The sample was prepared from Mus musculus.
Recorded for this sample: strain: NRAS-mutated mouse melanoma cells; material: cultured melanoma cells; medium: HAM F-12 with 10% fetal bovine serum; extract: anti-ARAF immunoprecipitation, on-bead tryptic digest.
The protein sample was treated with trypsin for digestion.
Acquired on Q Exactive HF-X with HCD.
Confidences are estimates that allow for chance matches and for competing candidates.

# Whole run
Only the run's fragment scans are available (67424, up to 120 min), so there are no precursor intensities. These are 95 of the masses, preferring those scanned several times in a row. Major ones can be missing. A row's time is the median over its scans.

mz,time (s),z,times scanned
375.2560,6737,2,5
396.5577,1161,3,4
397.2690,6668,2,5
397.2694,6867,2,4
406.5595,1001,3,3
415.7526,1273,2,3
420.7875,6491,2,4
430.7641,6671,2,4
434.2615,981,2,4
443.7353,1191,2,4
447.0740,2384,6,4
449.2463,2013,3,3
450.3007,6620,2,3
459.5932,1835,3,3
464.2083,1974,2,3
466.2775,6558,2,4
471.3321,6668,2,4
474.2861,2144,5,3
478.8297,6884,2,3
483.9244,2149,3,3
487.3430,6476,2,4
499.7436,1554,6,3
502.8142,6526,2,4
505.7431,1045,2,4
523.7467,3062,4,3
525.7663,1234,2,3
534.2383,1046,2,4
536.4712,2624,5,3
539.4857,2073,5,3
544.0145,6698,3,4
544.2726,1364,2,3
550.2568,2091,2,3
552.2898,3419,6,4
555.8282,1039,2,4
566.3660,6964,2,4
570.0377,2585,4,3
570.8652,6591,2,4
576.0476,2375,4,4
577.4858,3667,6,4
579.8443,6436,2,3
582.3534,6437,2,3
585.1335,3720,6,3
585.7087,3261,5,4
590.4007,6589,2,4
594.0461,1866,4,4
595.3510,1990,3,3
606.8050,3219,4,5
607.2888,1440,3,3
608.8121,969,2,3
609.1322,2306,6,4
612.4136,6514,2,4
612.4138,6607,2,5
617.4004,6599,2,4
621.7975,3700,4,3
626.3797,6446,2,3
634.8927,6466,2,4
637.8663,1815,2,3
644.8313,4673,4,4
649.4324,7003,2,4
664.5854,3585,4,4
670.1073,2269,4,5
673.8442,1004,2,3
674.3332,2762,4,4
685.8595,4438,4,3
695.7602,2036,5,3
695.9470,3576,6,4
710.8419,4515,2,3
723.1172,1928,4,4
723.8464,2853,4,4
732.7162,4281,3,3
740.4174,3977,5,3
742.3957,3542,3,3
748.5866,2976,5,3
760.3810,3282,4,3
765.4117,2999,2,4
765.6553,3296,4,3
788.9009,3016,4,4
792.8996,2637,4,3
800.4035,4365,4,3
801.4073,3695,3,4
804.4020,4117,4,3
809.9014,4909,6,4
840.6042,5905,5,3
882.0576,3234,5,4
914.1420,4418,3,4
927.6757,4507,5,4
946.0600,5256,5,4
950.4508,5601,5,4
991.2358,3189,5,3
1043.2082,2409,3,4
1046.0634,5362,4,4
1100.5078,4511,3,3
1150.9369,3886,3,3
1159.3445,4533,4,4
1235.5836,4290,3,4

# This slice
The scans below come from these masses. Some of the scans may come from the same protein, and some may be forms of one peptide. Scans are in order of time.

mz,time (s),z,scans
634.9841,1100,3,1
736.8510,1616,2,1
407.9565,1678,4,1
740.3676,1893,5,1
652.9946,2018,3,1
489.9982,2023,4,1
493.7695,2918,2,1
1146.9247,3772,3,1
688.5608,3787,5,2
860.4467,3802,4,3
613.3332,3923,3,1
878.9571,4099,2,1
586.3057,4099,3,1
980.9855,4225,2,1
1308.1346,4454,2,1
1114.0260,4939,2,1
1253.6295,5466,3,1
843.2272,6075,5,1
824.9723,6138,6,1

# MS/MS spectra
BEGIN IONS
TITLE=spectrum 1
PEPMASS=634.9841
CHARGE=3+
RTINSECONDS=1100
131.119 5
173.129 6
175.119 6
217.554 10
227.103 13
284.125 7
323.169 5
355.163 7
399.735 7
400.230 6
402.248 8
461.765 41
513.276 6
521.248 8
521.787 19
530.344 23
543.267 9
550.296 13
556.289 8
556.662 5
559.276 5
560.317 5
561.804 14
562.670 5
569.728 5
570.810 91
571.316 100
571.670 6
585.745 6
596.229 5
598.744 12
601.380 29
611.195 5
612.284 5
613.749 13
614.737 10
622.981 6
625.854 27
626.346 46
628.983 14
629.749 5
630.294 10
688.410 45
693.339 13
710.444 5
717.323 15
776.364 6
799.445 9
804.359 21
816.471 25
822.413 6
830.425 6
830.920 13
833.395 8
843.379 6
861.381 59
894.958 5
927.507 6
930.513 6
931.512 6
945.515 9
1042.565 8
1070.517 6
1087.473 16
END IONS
Fragment matches:
  530.34 y5
  601.38 y6
  688.41 y7
  816.47 y8
  945.52 y9
  1042.57 y10
  521.79 y10^2+
  550.30 y11^2+
  543.27 b5
  630.29 b6
  717.32 b7
  804.36 b8
  861.38 b9
  1087.47 b11
  799.45 y8-17
  399.74 y8-18^2+
  400.23 y8-17^2+
  927.51 y9-18
  513.28 y10-17^2+
  612.28 b6-18
  843.38 b9-18
  776.36 a8
  628.98 prec-18^3+
  284.13 int(GPE)
  355.16 int(PEQ)
Best match: RQNGSSSSGPEQSAGGIRK - confident

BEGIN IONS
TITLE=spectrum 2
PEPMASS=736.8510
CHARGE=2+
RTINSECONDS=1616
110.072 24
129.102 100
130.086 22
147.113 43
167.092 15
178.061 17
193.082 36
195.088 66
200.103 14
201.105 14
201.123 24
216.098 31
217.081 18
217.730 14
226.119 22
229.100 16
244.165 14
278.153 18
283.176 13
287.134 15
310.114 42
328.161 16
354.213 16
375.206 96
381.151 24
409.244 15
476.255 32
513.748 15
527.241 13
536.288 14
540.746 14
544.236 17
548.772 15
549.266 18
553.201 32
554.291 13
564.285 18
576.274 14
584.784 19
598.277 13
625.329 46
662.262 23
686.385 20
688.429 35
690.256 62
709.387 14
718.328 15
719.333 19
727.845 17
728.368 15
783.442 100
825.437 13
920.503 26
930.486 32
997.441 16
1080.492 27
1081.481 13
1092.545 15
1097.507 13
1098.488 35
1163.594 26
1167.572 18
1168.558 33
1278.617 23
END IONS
Fragment matches:
  147.11 y1
  278.15 y2
  375.21 y3
  476.26 y4
  686.39 y6
  783.44 y7
  920.50 y8
  1092.55 y10
  1163.59 y11
  1278.62 y12
  195.09 b2
  310.11 b3
  381.15 b4
  553.20 b6
  690.26 b7
  997.44 b10
  1098.49 b11
  598.28 b12^2+
  129.10 y1-18
  130.09 y1-17
  1080.49 b11-18
  540.75 b11-18^2+
  167.09 a2
  662.26 a7
  727.85 prec-18^2+
  201.11 int(PM-28)
  229.10 int(PM)
  409.24 int(PPIT)
  110.07 immonium H
Best match: GHDAGDHPPITPMK - confident

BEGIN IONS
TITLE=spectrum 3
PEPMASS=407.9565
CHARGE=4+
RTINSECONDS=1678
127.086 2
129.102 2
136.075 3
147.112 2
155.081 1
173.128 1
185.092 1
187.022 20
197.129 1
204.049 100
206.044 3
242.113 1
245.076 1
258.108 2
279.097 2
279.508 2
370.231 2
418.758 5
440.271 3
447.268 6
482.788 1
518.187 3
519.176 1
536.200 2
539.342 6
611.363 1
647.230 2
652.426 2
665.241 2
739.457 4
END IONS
Fragment matches:
  147.11 y1
  440.27 y3
  539.34 y4
  652.43 y5
  739.46 y6
  370.23 y6^2+
  418.76 y7^2+
  279.51 y7^3+
  447.27 y8^2+
  482.79 y9^2+
  258.11 b2
  536.20 b4
  665.24 b5
  129.10 y1-18
  518.19 b4-18
  519.18 b4-17
  647.23 b5-18
  242.11 int(GPS)
  136.08 immonium Y
Best match: QEYDEAGPSIVHRK - confident

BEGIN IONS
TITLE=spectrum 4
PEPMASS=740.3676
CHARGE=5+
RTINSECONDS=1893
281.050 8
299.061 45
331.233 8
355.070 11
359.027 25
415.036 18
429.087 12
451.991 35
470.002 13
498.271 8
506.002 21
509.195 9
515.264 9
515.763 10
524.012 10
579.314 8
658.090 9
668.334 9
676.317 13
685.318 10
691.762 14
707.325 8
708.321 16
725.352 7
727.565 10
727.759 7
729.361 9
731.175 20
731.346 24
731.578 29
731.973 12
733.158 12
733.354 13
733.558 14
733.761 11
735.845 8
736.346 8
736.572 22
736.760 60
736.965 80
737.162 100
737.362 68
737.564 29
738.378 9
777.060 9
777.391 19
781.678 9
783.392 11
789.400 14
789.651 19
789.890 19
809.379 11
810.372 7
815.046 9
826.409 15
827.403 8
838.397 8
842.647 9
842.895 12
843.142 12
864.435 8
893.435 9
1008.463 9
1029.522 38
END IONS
Fragment matches: -
Best match: no peptide assigned

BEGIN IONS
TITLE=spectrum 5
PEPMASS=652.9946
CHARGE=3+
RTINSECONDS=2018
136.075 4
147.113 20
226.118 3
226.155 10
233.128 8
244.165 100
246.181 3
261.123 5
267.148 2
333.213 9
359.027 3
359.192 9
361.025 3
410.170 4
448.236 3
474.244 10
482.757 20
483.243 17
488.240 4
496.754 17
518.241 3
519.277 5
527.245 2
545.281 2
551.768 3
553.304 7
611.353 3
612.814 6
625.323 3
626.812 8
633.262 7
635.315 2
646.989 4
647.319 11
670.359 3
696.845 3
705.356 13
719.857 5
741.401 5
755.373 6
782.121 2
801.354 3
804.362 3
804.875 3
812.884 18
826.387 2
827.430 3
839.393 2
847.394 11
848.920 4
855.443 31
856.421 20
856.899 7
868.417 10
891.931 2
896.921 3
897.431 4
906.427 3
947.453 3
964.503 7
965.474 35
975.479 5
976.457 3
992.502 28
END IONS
Fragment matches:
  147.11 y1
  246.18 y2
  333.21 y3
  448.24 y4
  519.28 y5
  705.36 y6
  868.42 y7
  965.47 y8
  483.24 y8^2+
  551.77 y9^2+
  670.36 b6
  741.40 b7
  855.44 b8
  992.50 b9
  496.75 b9^2+
  545.28 b10^2+
  626.81 b11^2+
  719.86 b12^2+
  755.37 b13^2+
  812.88 b14^2+
  947.45 y8-18
  975.48 b9-17
  488.24 b9-17^2+
  847.39 b15-18^2+
  896.92 b16-18^2+
  964.50 a9
  646.99 prec-18^3+
  647.32 prec-17^3+
  233.13 int(PY-28)
  261.12 int(PY)
  518.24 int(PYWA)
  633.26 int(PYWAD)
  136.08 immonium Y
Best match: GSLRQQANHPYWADSVK - confident

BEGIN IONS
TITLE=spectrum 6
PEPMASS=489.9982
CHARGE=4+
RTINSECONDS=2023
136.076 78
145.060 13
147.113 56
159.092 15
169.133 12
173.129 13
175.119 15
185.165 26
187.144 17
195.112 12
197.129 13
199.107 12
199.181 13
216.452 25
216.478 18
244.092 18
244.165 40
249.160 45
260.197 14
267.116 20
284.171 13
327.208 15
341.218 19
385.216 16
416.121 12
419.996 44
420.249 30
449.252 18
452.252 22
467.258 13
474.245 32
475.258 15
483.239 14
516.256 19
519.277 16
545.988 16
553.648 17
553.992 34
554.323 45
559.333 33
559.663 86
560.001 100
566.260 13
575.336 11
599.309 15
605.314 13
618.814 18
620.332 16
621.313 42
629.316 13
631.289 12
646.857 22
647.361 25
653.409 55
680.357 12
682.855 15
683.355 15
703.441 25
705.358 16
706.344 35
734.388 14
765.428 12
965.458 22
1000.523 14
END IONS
The same neutral mass as scan 5, at another charge and at about the same time. Shared peaks include that scan's y1, y5, y6 and y8^2+.
Fragment matches:
  147.11 y1
  519.28 y5
  705.36 y6
  483.24 y8^2+
  145.06 b2
  136.08 immonium Y
  159.09 immonium W
Best match: GSLRQQANHPYWADSVK - fairly confident

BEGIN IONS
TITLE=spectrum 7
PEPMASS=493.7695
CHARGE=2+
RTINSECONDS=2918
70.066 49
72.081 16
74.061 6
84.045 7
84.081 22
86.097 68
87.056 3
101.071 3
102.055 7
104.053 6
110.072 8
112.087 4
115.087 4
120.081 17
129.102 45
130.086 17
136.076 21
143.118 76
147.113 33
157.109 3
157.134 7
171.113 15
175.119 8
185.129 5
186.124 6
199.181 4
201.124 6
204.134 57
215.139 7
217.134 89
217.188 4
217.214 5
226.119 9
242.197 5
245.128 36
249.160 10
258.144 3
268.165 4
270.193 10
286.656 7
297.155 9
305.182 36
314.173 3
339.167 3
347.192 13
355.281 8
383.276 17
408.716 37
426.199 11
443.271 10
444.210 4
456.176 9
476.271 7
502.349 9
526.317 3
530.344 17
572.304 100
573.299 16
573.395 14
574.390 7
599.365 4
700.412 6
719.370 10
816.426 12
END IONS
Fragment matches:
  147.11 y1
  347.19 y3
  572.30 y5
  286.66 y5^2+
  719.37 y6
  816.43 y7
  408.72 y7^2+
  171.11 b2
  268.17 b3
  129.10 y1-18
  130.09 y1-17
  258.14 y2-18
  143.12 a2
  217.13 int(PF-28)
  226.12 int(PQ)
  245.13 int(PF)
  297.16 int(PQA)
  426.20 int(PQAE)
  70.07 immonium P
  84.05 immonium E-18
  84.08 immonium K-17
  86.10 immonium L/I
  101.07 immonium Q
  102.06 immonium E
  120.08 immonium F
Best match: GLPFPQAEK - confident

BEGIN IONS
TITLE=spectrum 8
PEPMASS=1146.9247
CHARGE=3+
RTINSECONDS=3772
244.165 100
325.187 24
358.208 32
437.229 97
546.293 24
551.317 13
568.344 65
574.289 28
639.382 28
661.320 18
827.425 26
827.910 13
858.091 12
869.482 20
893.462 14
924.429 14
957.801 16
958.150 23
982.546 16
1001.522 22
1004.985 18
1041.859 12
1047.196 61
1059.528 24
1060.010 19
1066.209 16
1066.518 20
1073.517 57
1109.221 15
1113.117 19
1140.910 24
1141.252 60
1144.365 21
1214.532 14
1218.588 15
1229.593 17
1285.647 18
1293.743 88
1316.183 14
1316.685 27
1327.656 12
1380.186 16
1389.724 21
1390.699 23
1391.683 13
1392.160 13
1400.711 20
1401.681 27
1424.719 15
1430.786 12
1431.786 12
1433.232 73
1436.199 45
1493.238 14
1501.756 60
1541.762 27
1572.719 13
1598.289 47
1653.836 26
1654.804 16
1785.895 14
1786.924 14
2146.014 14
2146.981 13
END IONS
Fragment matches:
  244.17 y2
  358.21 y3
  568.34 y5
  639.38 y6
  869.48 y8
  982.55 y9
  1293.74 y12
  1430.79 y13
  893.46 y16^2+
  1113.12 y20^2+
  1316.18 y23^2+
  1389.72 y24^2+
  1433.23 y25^2+
  1501.76 y26^2+
  1001.52 y26^3+
  1047.20 y27^3+
  1109.22 y28^3+
  437.23 b3
  574.29 b4
  661.32 b5
  1214.53 b9
  1653.84 b13
  827.43 b13^2+
  1004.99 b16^2+
  2146.01 b17
  1073.52 b17^2+
  1285.65 b21^2+
  1400.71 b23^2+
  1436.20 b24^2+
  1598.29 b27^2+
  551.32 y5-17
  1424.72 y25-17^2+
  1493.24 y26-17^2+
  1654.80 y28-17^2+
  1327.66 b22-17^2+
  1391.68 b23-18^2+
  1392.16 b23-17^2+
  546.29 a4
  1140.91 prec-18^3+
  1141.25 prec-17^3+
  325.19 int(PLN)
  1316.69 y23^2+ 13C
  1431.79 y13 13C
Best match: IWHHSFYNELRVAPEEHPTLLTEAPLNPK - confident

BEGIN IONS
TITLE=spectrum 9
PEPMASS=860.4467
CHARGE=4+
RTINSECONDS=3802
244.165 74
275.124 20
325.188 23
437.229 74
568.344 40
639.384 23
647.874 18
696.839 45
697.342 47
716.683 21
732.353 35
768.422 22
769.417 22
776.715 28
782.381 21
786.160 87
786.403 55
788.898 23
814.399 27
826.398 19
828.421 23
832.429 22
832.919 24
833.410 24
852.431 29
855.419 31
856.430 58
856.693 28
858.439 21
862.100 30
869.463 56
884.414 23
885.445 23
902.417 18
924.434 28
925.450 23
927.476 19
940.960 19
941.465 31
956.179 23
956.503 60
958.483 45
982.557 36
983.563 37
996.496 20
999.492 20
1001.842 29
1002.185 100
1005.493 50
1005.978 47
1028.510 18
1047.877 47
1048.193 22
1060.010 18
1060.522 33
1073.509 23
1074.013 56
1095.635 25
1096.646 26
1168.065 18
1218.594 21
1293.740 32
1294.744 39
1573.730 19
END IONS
Same neutral mass as scan 8, at another charge and at about the same time. The peaks in common include that scan's b3, b17^2+, y2, y5, y6, y8, y9 and y12.
Fragment matches:
  244.17 y2
  568.34 y5
  639.38 y6
  768.42 y7
  869.46 y8
  982.56 y9
  1095.64 y10
  1293.74 y12
  437.23 b3
  1073.51 b17^2+
  325.19 int(PLN)
  983.56 y9 13C
  1074.01 b17^2+ 13C
  1096.65 y10 13C
  1294.74 y12 13C
Best match: IWHHSFYNELRVAPEEHPTLLTEAPLNPK - fairly confident

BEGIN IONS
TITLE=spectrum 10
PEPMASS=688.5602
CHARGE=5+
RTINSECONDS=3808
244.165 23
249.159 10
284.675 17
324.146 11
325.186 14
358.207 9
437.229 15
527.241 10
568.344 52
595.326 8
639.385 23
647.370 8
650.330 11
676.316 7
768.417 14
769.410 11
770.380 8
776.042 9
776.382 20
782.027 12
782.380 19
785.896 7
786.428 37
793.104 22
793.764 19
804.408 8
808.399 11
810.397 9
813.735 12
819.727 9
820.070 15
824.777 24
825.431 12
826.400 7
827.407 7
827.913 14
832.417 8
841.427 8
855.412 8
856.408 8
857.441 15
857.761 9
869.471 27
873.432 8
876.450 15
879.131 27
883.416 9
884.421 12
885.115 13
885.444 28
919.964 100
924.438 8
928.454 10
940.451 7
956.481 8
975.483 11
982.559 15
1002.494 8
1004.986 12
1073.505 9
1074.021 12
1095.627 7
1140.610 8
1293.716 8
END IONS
The same neutral mass as scan 9, at another charge and at about the same time. The peaks in common include that scan's y2, y5, y6, y7, y8, y9, y10 and y12.
Fragment matches:
  244.17 y2
  358.21 y3
  568.34 y5
  284.68 y5^2+
  639.39 y6
  768.42 y7
  869.47 y8
  982.56 y9
  1095.63 y10
  1293.72 y12
  647.37 y12^2+
  437.23 b3
  808.40 b6
  827.41 b13^2+
  940.45 b15^2+
  1004.99 b16^2+
  1073.51 b17^2+
  819.73 b20^3+
  857.44 b21^3+
  325.19 int(PLN)
  827.91 b13^2+ 13C
Best match: IWHHSFYNELRVAPEEHPTLLTEAPLNPK - confident

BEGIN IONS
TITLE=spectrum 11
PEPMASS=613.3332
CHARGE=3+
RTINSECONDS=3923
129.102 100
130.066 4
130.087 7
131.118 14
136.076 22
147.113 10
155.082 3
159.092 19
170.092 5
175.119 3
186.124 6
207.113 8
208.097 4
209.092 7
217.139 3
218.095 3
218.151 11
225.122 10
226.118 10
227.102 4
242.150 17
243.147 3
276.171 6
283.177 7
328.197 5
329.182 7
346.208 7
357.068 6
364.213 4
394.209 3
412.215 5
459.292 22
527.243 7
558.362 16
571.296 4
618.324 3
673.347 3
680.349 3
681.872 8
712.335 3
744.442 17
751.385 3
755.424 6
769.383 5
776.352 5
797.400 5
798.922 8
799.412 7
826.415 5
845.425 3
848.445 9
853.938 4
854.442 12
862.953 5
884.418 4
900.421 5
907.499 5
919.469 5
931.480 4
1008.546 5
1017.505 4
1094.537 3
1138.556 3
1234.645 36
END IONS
Fragment matches:
  147.11 y1
  218.15 y2
  346.21 y3
  459.29 y4
  558.36 y5
  744.44 y6
  907.50 y7
  1008.55 y8
  1234.65 y10
  681.87 y11^2+
  798.92 y13^2+
  862.95 y14^2+
  242.15 b2
  329.18 b3
  931.48 b8
  1094.54 b9
  129.10 y1-18
  130.09 y1-17
  328.20 y3-18
  364.21 y6-17^2+
  853.94 y14-18^2+
  854.44 y14-17^2+
  225.12 b2-17
  209.09 int(PE-18)
  227.10 int(PE)
  276.17 int(FK)
  136.08 immonium Y
  159.09 immonium W
Best match: IQSFKPETYWVLQAK - confident

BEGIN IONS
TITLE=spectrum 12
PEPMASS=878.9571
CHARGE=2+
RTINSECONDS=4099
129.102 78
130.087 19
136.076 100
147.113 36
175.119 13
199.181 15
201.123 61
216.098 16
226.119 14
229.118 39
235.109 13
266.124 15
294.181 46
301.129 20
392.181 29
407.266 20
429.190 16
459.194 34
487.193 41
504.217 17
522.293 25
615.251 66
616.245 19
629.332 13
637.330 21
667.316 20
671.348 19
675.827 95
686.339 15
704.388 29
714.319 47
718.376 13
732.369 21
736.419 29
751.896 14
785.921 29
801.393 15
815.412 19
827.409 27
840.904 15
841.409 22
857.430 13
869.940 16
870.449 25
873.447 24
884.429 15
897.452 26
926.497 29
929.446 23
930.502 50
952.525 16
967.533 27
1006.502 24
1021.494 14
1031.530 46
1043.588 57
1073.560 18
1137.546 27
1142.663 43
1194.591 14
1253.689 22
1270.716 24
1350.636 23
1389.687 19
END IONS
Fragment matches:
  147.11 y1
  294.18 y2
  407.27 y3
  522.29 y4
  736.42 y6
  930.50 y8
  1043.59 y9
  1142.66 y10
  1270.72 y11
  704.39 y12^2+
  785.92 y13^2+
  487.19 b4
  615.25 b5
  714.32 b6
  827.41 b7
  884.43 b8
  1021.49 b9
  1350.64 b12
  675.83 b12^2+
  732.37 b13^2+
  129.10 y1-18
  130.09 y1-17
  1253.69 y11-17
  667.32 b12-17^2+
  869.94 prec-18^2+
  870.45 prec-17^2+
  201.12 int(LD-28)
  229.12 int(LD)
  266.12 int(HQ)
  301.13 int(YH)
  429.19 int(YHQ)
  136.08 immonium Y
Best match: ADYHQVLGHTLDIFK - confident

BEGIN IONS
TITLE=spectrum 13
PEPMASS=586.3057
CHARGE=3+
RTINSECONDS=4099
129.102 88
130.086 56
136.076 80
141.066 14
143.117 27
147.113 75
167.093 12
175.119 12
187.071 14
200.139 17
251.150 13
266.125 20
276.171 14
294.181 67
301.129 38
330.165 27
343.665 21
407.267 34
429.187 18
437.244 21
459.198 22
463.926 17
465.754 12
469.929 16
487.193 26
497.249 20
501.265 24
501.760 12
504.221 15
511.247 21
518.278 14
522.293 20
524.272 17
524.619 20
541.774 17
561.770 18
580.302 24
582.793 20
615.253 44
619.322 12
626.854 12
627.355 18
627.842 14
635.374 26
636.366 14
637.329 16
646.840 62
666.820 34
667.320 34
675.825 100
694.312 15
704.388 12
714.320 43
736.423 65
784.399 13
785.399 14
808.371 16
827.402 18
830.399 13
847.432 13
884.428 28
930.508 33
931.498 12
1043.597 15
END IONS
The same neutral mass as scan 12, in a different charge state and at about the same time. The peaks in common include scan 12's y1, y2, y3, y4, y6, y8, y9 and y12^2+.
Fragment matches:
  147.11 y1
  294.18 y2
  407.27 y3
  522.29 y4
  635.37 y5
  736.42 y6
  437.24 y7^2+
  930.51 y8
  465.75 y8^2+
  1043.60 y9
  704.39 y12^2+
  469.93 y12^3+
  187.07 b2
  487.19 b4
  615.25 b5
  714.32 b6
  827.40 b7
  884.43 b8
  511.25 b9^2+
  561.77 b10^2+
  675.83 b12^2+
  129.10 y1-18
  130.09 y1-17
  276.17 y2-18
  626.85 y11-18^2+
  627.36 y11-17^2+
  666.82 b12-18^2+
  667.32 b12-17^2+
  459.20 a4
  580.30 prec-18^3+
  266.13 int(HQ)
  301.13 int(YH)
  330.17 int(TLD)
  429.19 int(YHQ)
  136.08 immonium Y
Best match: ADYHQVLGHTLDIFK - confident

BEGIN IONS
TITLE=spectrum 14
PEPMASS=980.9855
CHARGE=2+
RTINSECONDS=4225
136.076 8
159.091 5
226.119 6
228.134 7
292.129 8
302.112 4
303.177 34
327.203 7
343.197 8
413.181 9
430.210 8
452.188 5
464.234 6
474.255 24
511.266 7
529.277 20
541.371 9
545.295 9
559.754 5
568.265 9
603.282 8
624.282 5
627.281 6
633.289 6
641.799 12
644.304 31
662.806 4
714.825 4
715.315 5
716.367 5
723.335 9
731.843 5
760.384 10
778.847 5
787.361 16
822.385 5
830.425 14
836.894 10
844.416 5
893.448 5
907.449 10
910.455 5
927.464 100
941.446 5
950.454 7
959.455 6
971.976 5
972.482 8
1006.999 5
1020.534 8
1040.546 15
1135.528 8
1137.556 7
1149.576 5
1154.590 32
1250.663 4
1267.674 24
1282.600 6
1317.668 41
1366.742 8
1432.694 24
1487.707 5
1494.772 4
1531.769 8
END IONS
Fragment matches:
  474.26 y4
  545.30 y5
  760.38 y7
  907.45 y8
  1020.53 y9
  1149.58 y10
  1317.67 y12
  1432.69 y13
  1531.77 y14
  830.43 y15^2+
  302.11 b2
  430.21 b3
  529.28 b4
  644.30 b5
  941.45 b8
  1487.71 b13
  413.18 b3-17
  511.27 b4-18
  627.28 b5-17
  971.98 prec-18^2+
  972.48 prec-17^2+
  343.20 int(DKV)
  159.09 immonium W
Best match: WDKVDPAELFSQAPTEK - confident

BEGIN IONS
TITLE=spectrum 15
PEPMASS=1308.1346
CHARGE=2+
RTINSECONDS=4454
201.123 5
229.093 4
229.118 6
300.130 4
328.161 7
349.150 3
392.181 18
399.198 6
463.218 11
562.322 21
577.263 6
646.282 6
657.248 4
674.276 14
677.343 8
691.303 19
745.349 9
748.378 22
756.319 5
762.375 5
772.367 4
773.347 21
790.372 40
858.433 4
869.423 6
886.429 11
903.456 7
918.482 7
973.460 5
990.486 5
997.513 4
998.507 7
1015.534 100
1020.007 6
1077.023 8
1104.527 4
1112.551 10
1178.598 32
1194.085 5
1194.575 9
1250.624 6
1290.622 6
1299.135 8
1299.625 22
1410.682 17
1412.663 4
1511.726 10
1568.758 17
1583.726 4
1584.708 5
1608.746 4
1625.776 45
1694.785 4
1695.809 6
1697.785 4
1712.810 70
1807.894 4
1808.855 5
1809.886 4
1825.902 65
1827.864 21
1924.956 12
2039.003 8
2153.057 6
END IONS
Fragment matches:
  677.34 y5
  748.38 y6
  918.48 y8
  1015.53 y9
  1178.60 y10
  1410.68 y12
  1511.73 y13
  1568.76 y14
  1625.78 y15
  1712.81 y16
  1825.90 y17
  1924.96 y18
  2039.00 y19
  1020.01 y19^2+
  2153.06 y20
  1077.02 y20^2+
  1112.55 y21^2+
  1194.09 y22^2+
  1250.62 y23^2+
  229.12 b2
  392.18 b3
  463.22 b4
  577.26 b5
  691.30 b6
  790.37 b7
  903.46 b8
  990.49 b9
  1104.53 b11
  1697.79 b16
  997.51 y9-18
  998.51 y9-17
  1608.75 y15-17
  1694.79 y16-18
  1807.89 y17-18
  1808.86 y17-17
  674.28 b6-17
  772.37 b7-18
  773.35 b7-17
  886.43 b8-17
  973.46 b9-17
  201.12 a2
  762.38 a7
  1299.14 prec-18^2+
  1299.63 prec-17^2+
  229.09 int(NN)
  300.13 int(ANN)
  328.16 int(NNV)
  349.15 int(YAN)
  399.20 int(ANNV)
Best match: DLYANNVLSGGTTMYPGIADRMQK - confident

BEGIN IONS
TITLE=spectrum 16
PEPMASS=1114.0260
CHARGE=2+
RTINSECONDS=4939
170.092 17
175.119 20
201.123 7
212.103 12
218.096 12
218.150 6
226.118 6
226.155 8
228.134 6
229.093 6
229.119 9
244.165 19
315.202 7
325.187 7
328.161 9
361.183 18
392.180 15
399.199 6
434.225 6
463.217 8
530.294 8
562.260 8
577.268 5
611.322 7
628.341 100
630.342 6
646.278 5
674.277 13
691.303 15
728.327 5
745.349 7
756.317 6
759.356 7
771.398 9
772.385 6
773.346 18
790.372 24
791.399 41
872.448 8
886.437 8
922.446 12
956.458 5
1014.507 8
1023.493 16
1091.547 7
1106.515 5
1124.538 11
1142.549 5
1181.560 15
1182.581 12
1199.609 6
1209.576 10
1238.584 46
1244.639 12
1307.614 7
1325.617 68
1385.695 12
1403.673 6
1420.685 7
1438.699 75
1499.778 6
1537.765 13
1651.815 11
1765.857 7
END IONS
Fragment matches: -
Best match: unidentified

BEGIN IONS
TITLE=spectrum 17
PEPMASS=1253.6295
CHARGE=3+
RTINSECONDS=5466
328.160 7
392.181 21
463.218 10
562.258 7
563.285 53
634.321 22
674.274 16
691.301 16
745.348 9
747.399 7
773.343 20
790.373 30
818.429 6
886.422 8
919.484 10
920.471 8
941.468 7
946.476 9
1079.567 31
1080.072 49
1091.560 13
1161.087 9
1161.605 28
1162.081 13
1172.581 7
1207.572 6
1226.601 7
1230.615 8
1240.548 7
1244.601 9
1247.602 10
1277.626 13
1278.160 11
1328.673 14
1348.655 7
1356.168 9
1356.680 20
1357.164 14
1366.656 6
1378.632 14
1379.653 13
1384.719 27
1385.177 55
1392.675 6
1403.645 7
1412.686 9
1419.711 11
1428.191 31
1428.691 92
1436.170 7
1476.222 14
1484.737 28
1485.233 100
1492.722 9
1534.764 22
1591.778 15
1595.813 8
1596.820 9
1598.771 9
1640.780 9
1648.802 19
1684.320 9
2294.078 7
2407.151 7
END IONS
Relative to scan 15, this peptide measures about 1143.61 Da heavier. Shared peaks include scan 15's b3, b4, b6 and b7. Shifted by that mass, divided by the ion's charge: scan 15's y20^2+ to 1648.80 (y31^2+ here).
Fragment matches:
  563.29 y5
  634.32 y6
  747.40 y7
  818.43 y8
  919.48 y9
  1161.61 y11
  946.48 y17^2+
  1080.07 y20^2+
  1277.63 y23^2+
  1356.68 y25^2+
  1385.18 y26^2+
  1428.69 y27^2+
  1485.23 y28^2+
  1534.76 y29^2+
  1591.78 y30^2+
  1648.80 y31^2+
  1684.32 y32^2+
  392.18 b3
  463.22 b4
  691.30 b6
  790.37 b7
  1598.77 b30^2+
  1419.71 y27-18^2+
  1476.22 y28-18^2+
  674.27 b6-17
  773.34 b7-17
  886.42 b8-17
  1247.60 prec-18^3+
  328.16 int(NNV)
Best match: DLYANNVLSGGTTMYPGIADRMQ(+0.98)KEITALAPSTMK - fairly confident

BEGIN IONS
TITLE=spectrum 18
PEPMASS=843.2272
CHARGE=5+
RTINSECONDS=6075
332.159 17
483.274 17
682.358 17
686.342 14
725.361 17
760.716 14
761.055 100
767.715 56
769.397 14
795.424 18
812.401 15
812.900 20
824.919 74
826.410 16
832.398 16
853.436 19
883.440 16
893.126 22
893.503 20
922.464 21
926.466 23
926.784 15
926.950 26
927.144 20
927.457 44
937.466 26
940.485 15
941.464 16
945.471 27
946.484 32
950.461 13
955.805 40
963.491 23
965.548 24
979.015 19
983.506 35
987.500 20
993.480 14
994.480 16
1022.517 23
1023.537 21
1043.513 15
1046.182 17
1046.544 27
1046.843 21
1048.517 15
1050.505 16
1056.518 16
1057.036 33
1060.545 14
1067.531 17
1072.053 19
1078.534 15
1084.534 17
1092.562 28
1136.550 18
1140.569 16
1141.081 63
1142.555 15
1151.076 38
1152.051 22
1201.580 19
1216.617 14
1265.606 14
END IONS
Fragment matches:
  686.34 y12^2+
  922.46 y16^2+
  979.02 y17^2+
  1072.05 y18^2+
  1201.58 y20^2+
  1265.61 y21^2+
  893.13 y22^3+
  926.78 y23^3+
  955.81 y24^3+
  993.48 y25^3+
  1022.52 y26^3+
  1046.18 y27^3+
  963.49 b9
  332.16 b3-18
  832.40 b8-18
  945.47 b9-18
  1216.62 b12-18
Best match: YSVWIGGSILASLSTFQQMWISKQEYDEAGPSIVHRK - fairly confident

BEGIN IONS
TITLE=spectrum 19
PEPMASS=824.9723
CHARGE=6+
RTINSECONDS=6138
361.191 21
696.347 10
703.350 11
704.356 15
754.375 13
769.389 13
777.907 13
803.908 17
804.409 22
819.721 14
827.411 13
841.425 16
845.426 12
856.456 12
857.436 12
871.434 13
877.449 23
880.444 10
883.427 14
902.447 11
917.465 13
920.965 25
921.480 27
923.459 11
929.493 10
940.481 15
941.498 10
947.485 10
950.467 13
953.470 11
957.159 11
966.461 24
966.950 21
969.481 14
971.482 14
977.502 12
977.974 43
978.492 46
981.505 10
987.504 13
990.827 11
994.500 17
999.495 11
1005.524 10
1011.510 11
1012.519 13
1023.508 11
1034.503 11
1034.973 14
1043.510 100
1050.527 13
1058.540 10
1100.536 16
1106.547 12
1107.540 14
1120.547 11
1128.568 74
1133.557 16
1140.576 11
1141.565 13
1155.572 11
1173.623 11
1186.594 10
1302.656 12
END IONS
Fragment matches: -
Best match: not identified

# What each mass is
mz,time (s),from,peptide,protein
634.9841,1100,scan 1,RQNGSSSSGPEQSAGGIRK,Spty2d1
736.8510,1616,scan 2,GHDAGDHPPITPMK,Top3b
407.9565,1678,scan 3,QEYDEAGPSIVHRK,Acta2 (or a close relative)
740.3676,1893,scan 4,unassigned,-
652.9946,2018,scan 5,GSLRQQANHPYWADSVK,Top3b
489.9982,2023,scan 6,GSLRQQANHPYWADSVK,Top3b
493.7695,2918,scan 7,GLPFPQAEK,Spty2d1
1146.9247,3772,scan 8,IWHHSFYNELRVAPEEHPTLLTEAPLNPK,Acta2 (or a close relative)
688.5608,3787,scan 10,IWHHSFYNELRVAPEEHPTLLTEAPLNPK,Acta2 (or a close relative)
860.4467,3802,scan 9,IWHHSFYNELRVAPEEHPTLLTEAPLNPK,Acta2 (or a close relative)
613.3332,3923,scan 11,IQSFKPETYWVLQAK,Top3b
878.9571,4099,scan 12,ADYHQVLGHTLDIFK,Top3b
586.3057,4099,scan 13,ADYHQVLGHTLDIFK,Top3b
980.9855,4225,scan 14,WDKVDPAELFSQAPTEK,Top3b
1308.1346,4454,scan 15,DLYANNVLSGGTTMYPGIADRMQK,Acta2 (or a close relative)
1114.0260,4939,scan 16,unassigned,-
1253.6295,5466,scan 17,DLYANNVLSGGTTMYPGIADRMQ(+0.98)KEITALAPSTMK,Acta2 (or a close relative)
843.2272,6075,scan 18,YSVWIGGSILASLSTFQQMWISKQEYDEAGPSIVHRK,Acta2 (or a close relative)
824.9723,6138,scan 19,unassigned,-

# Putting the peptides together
- Scans 1 and 7: 2 peptides of Protein SPT2 homolog (Spty2d1, Q68FG3). These scans cover residues 254-262 and 399-417 of its 682 residues.
- Scans 2, 5, 6, 11, 12, 13 and 14: 5 peptides of DNA topoisomerase 3-beta-1 (Top3b, Q9Z321). These scans cover residues 73-89, 232-246, 352-368, 381-394 and 576-590 of its 862 residues.
- Scans 3, 8, 9, 10, 15, 17 and 18: 5 peptides of Actin, aortic smooth muscle (Acta2, P62737). These scans cover residues 87-115, 294-328 and 339-375 of its 377 residues. Each could also come from a close relative.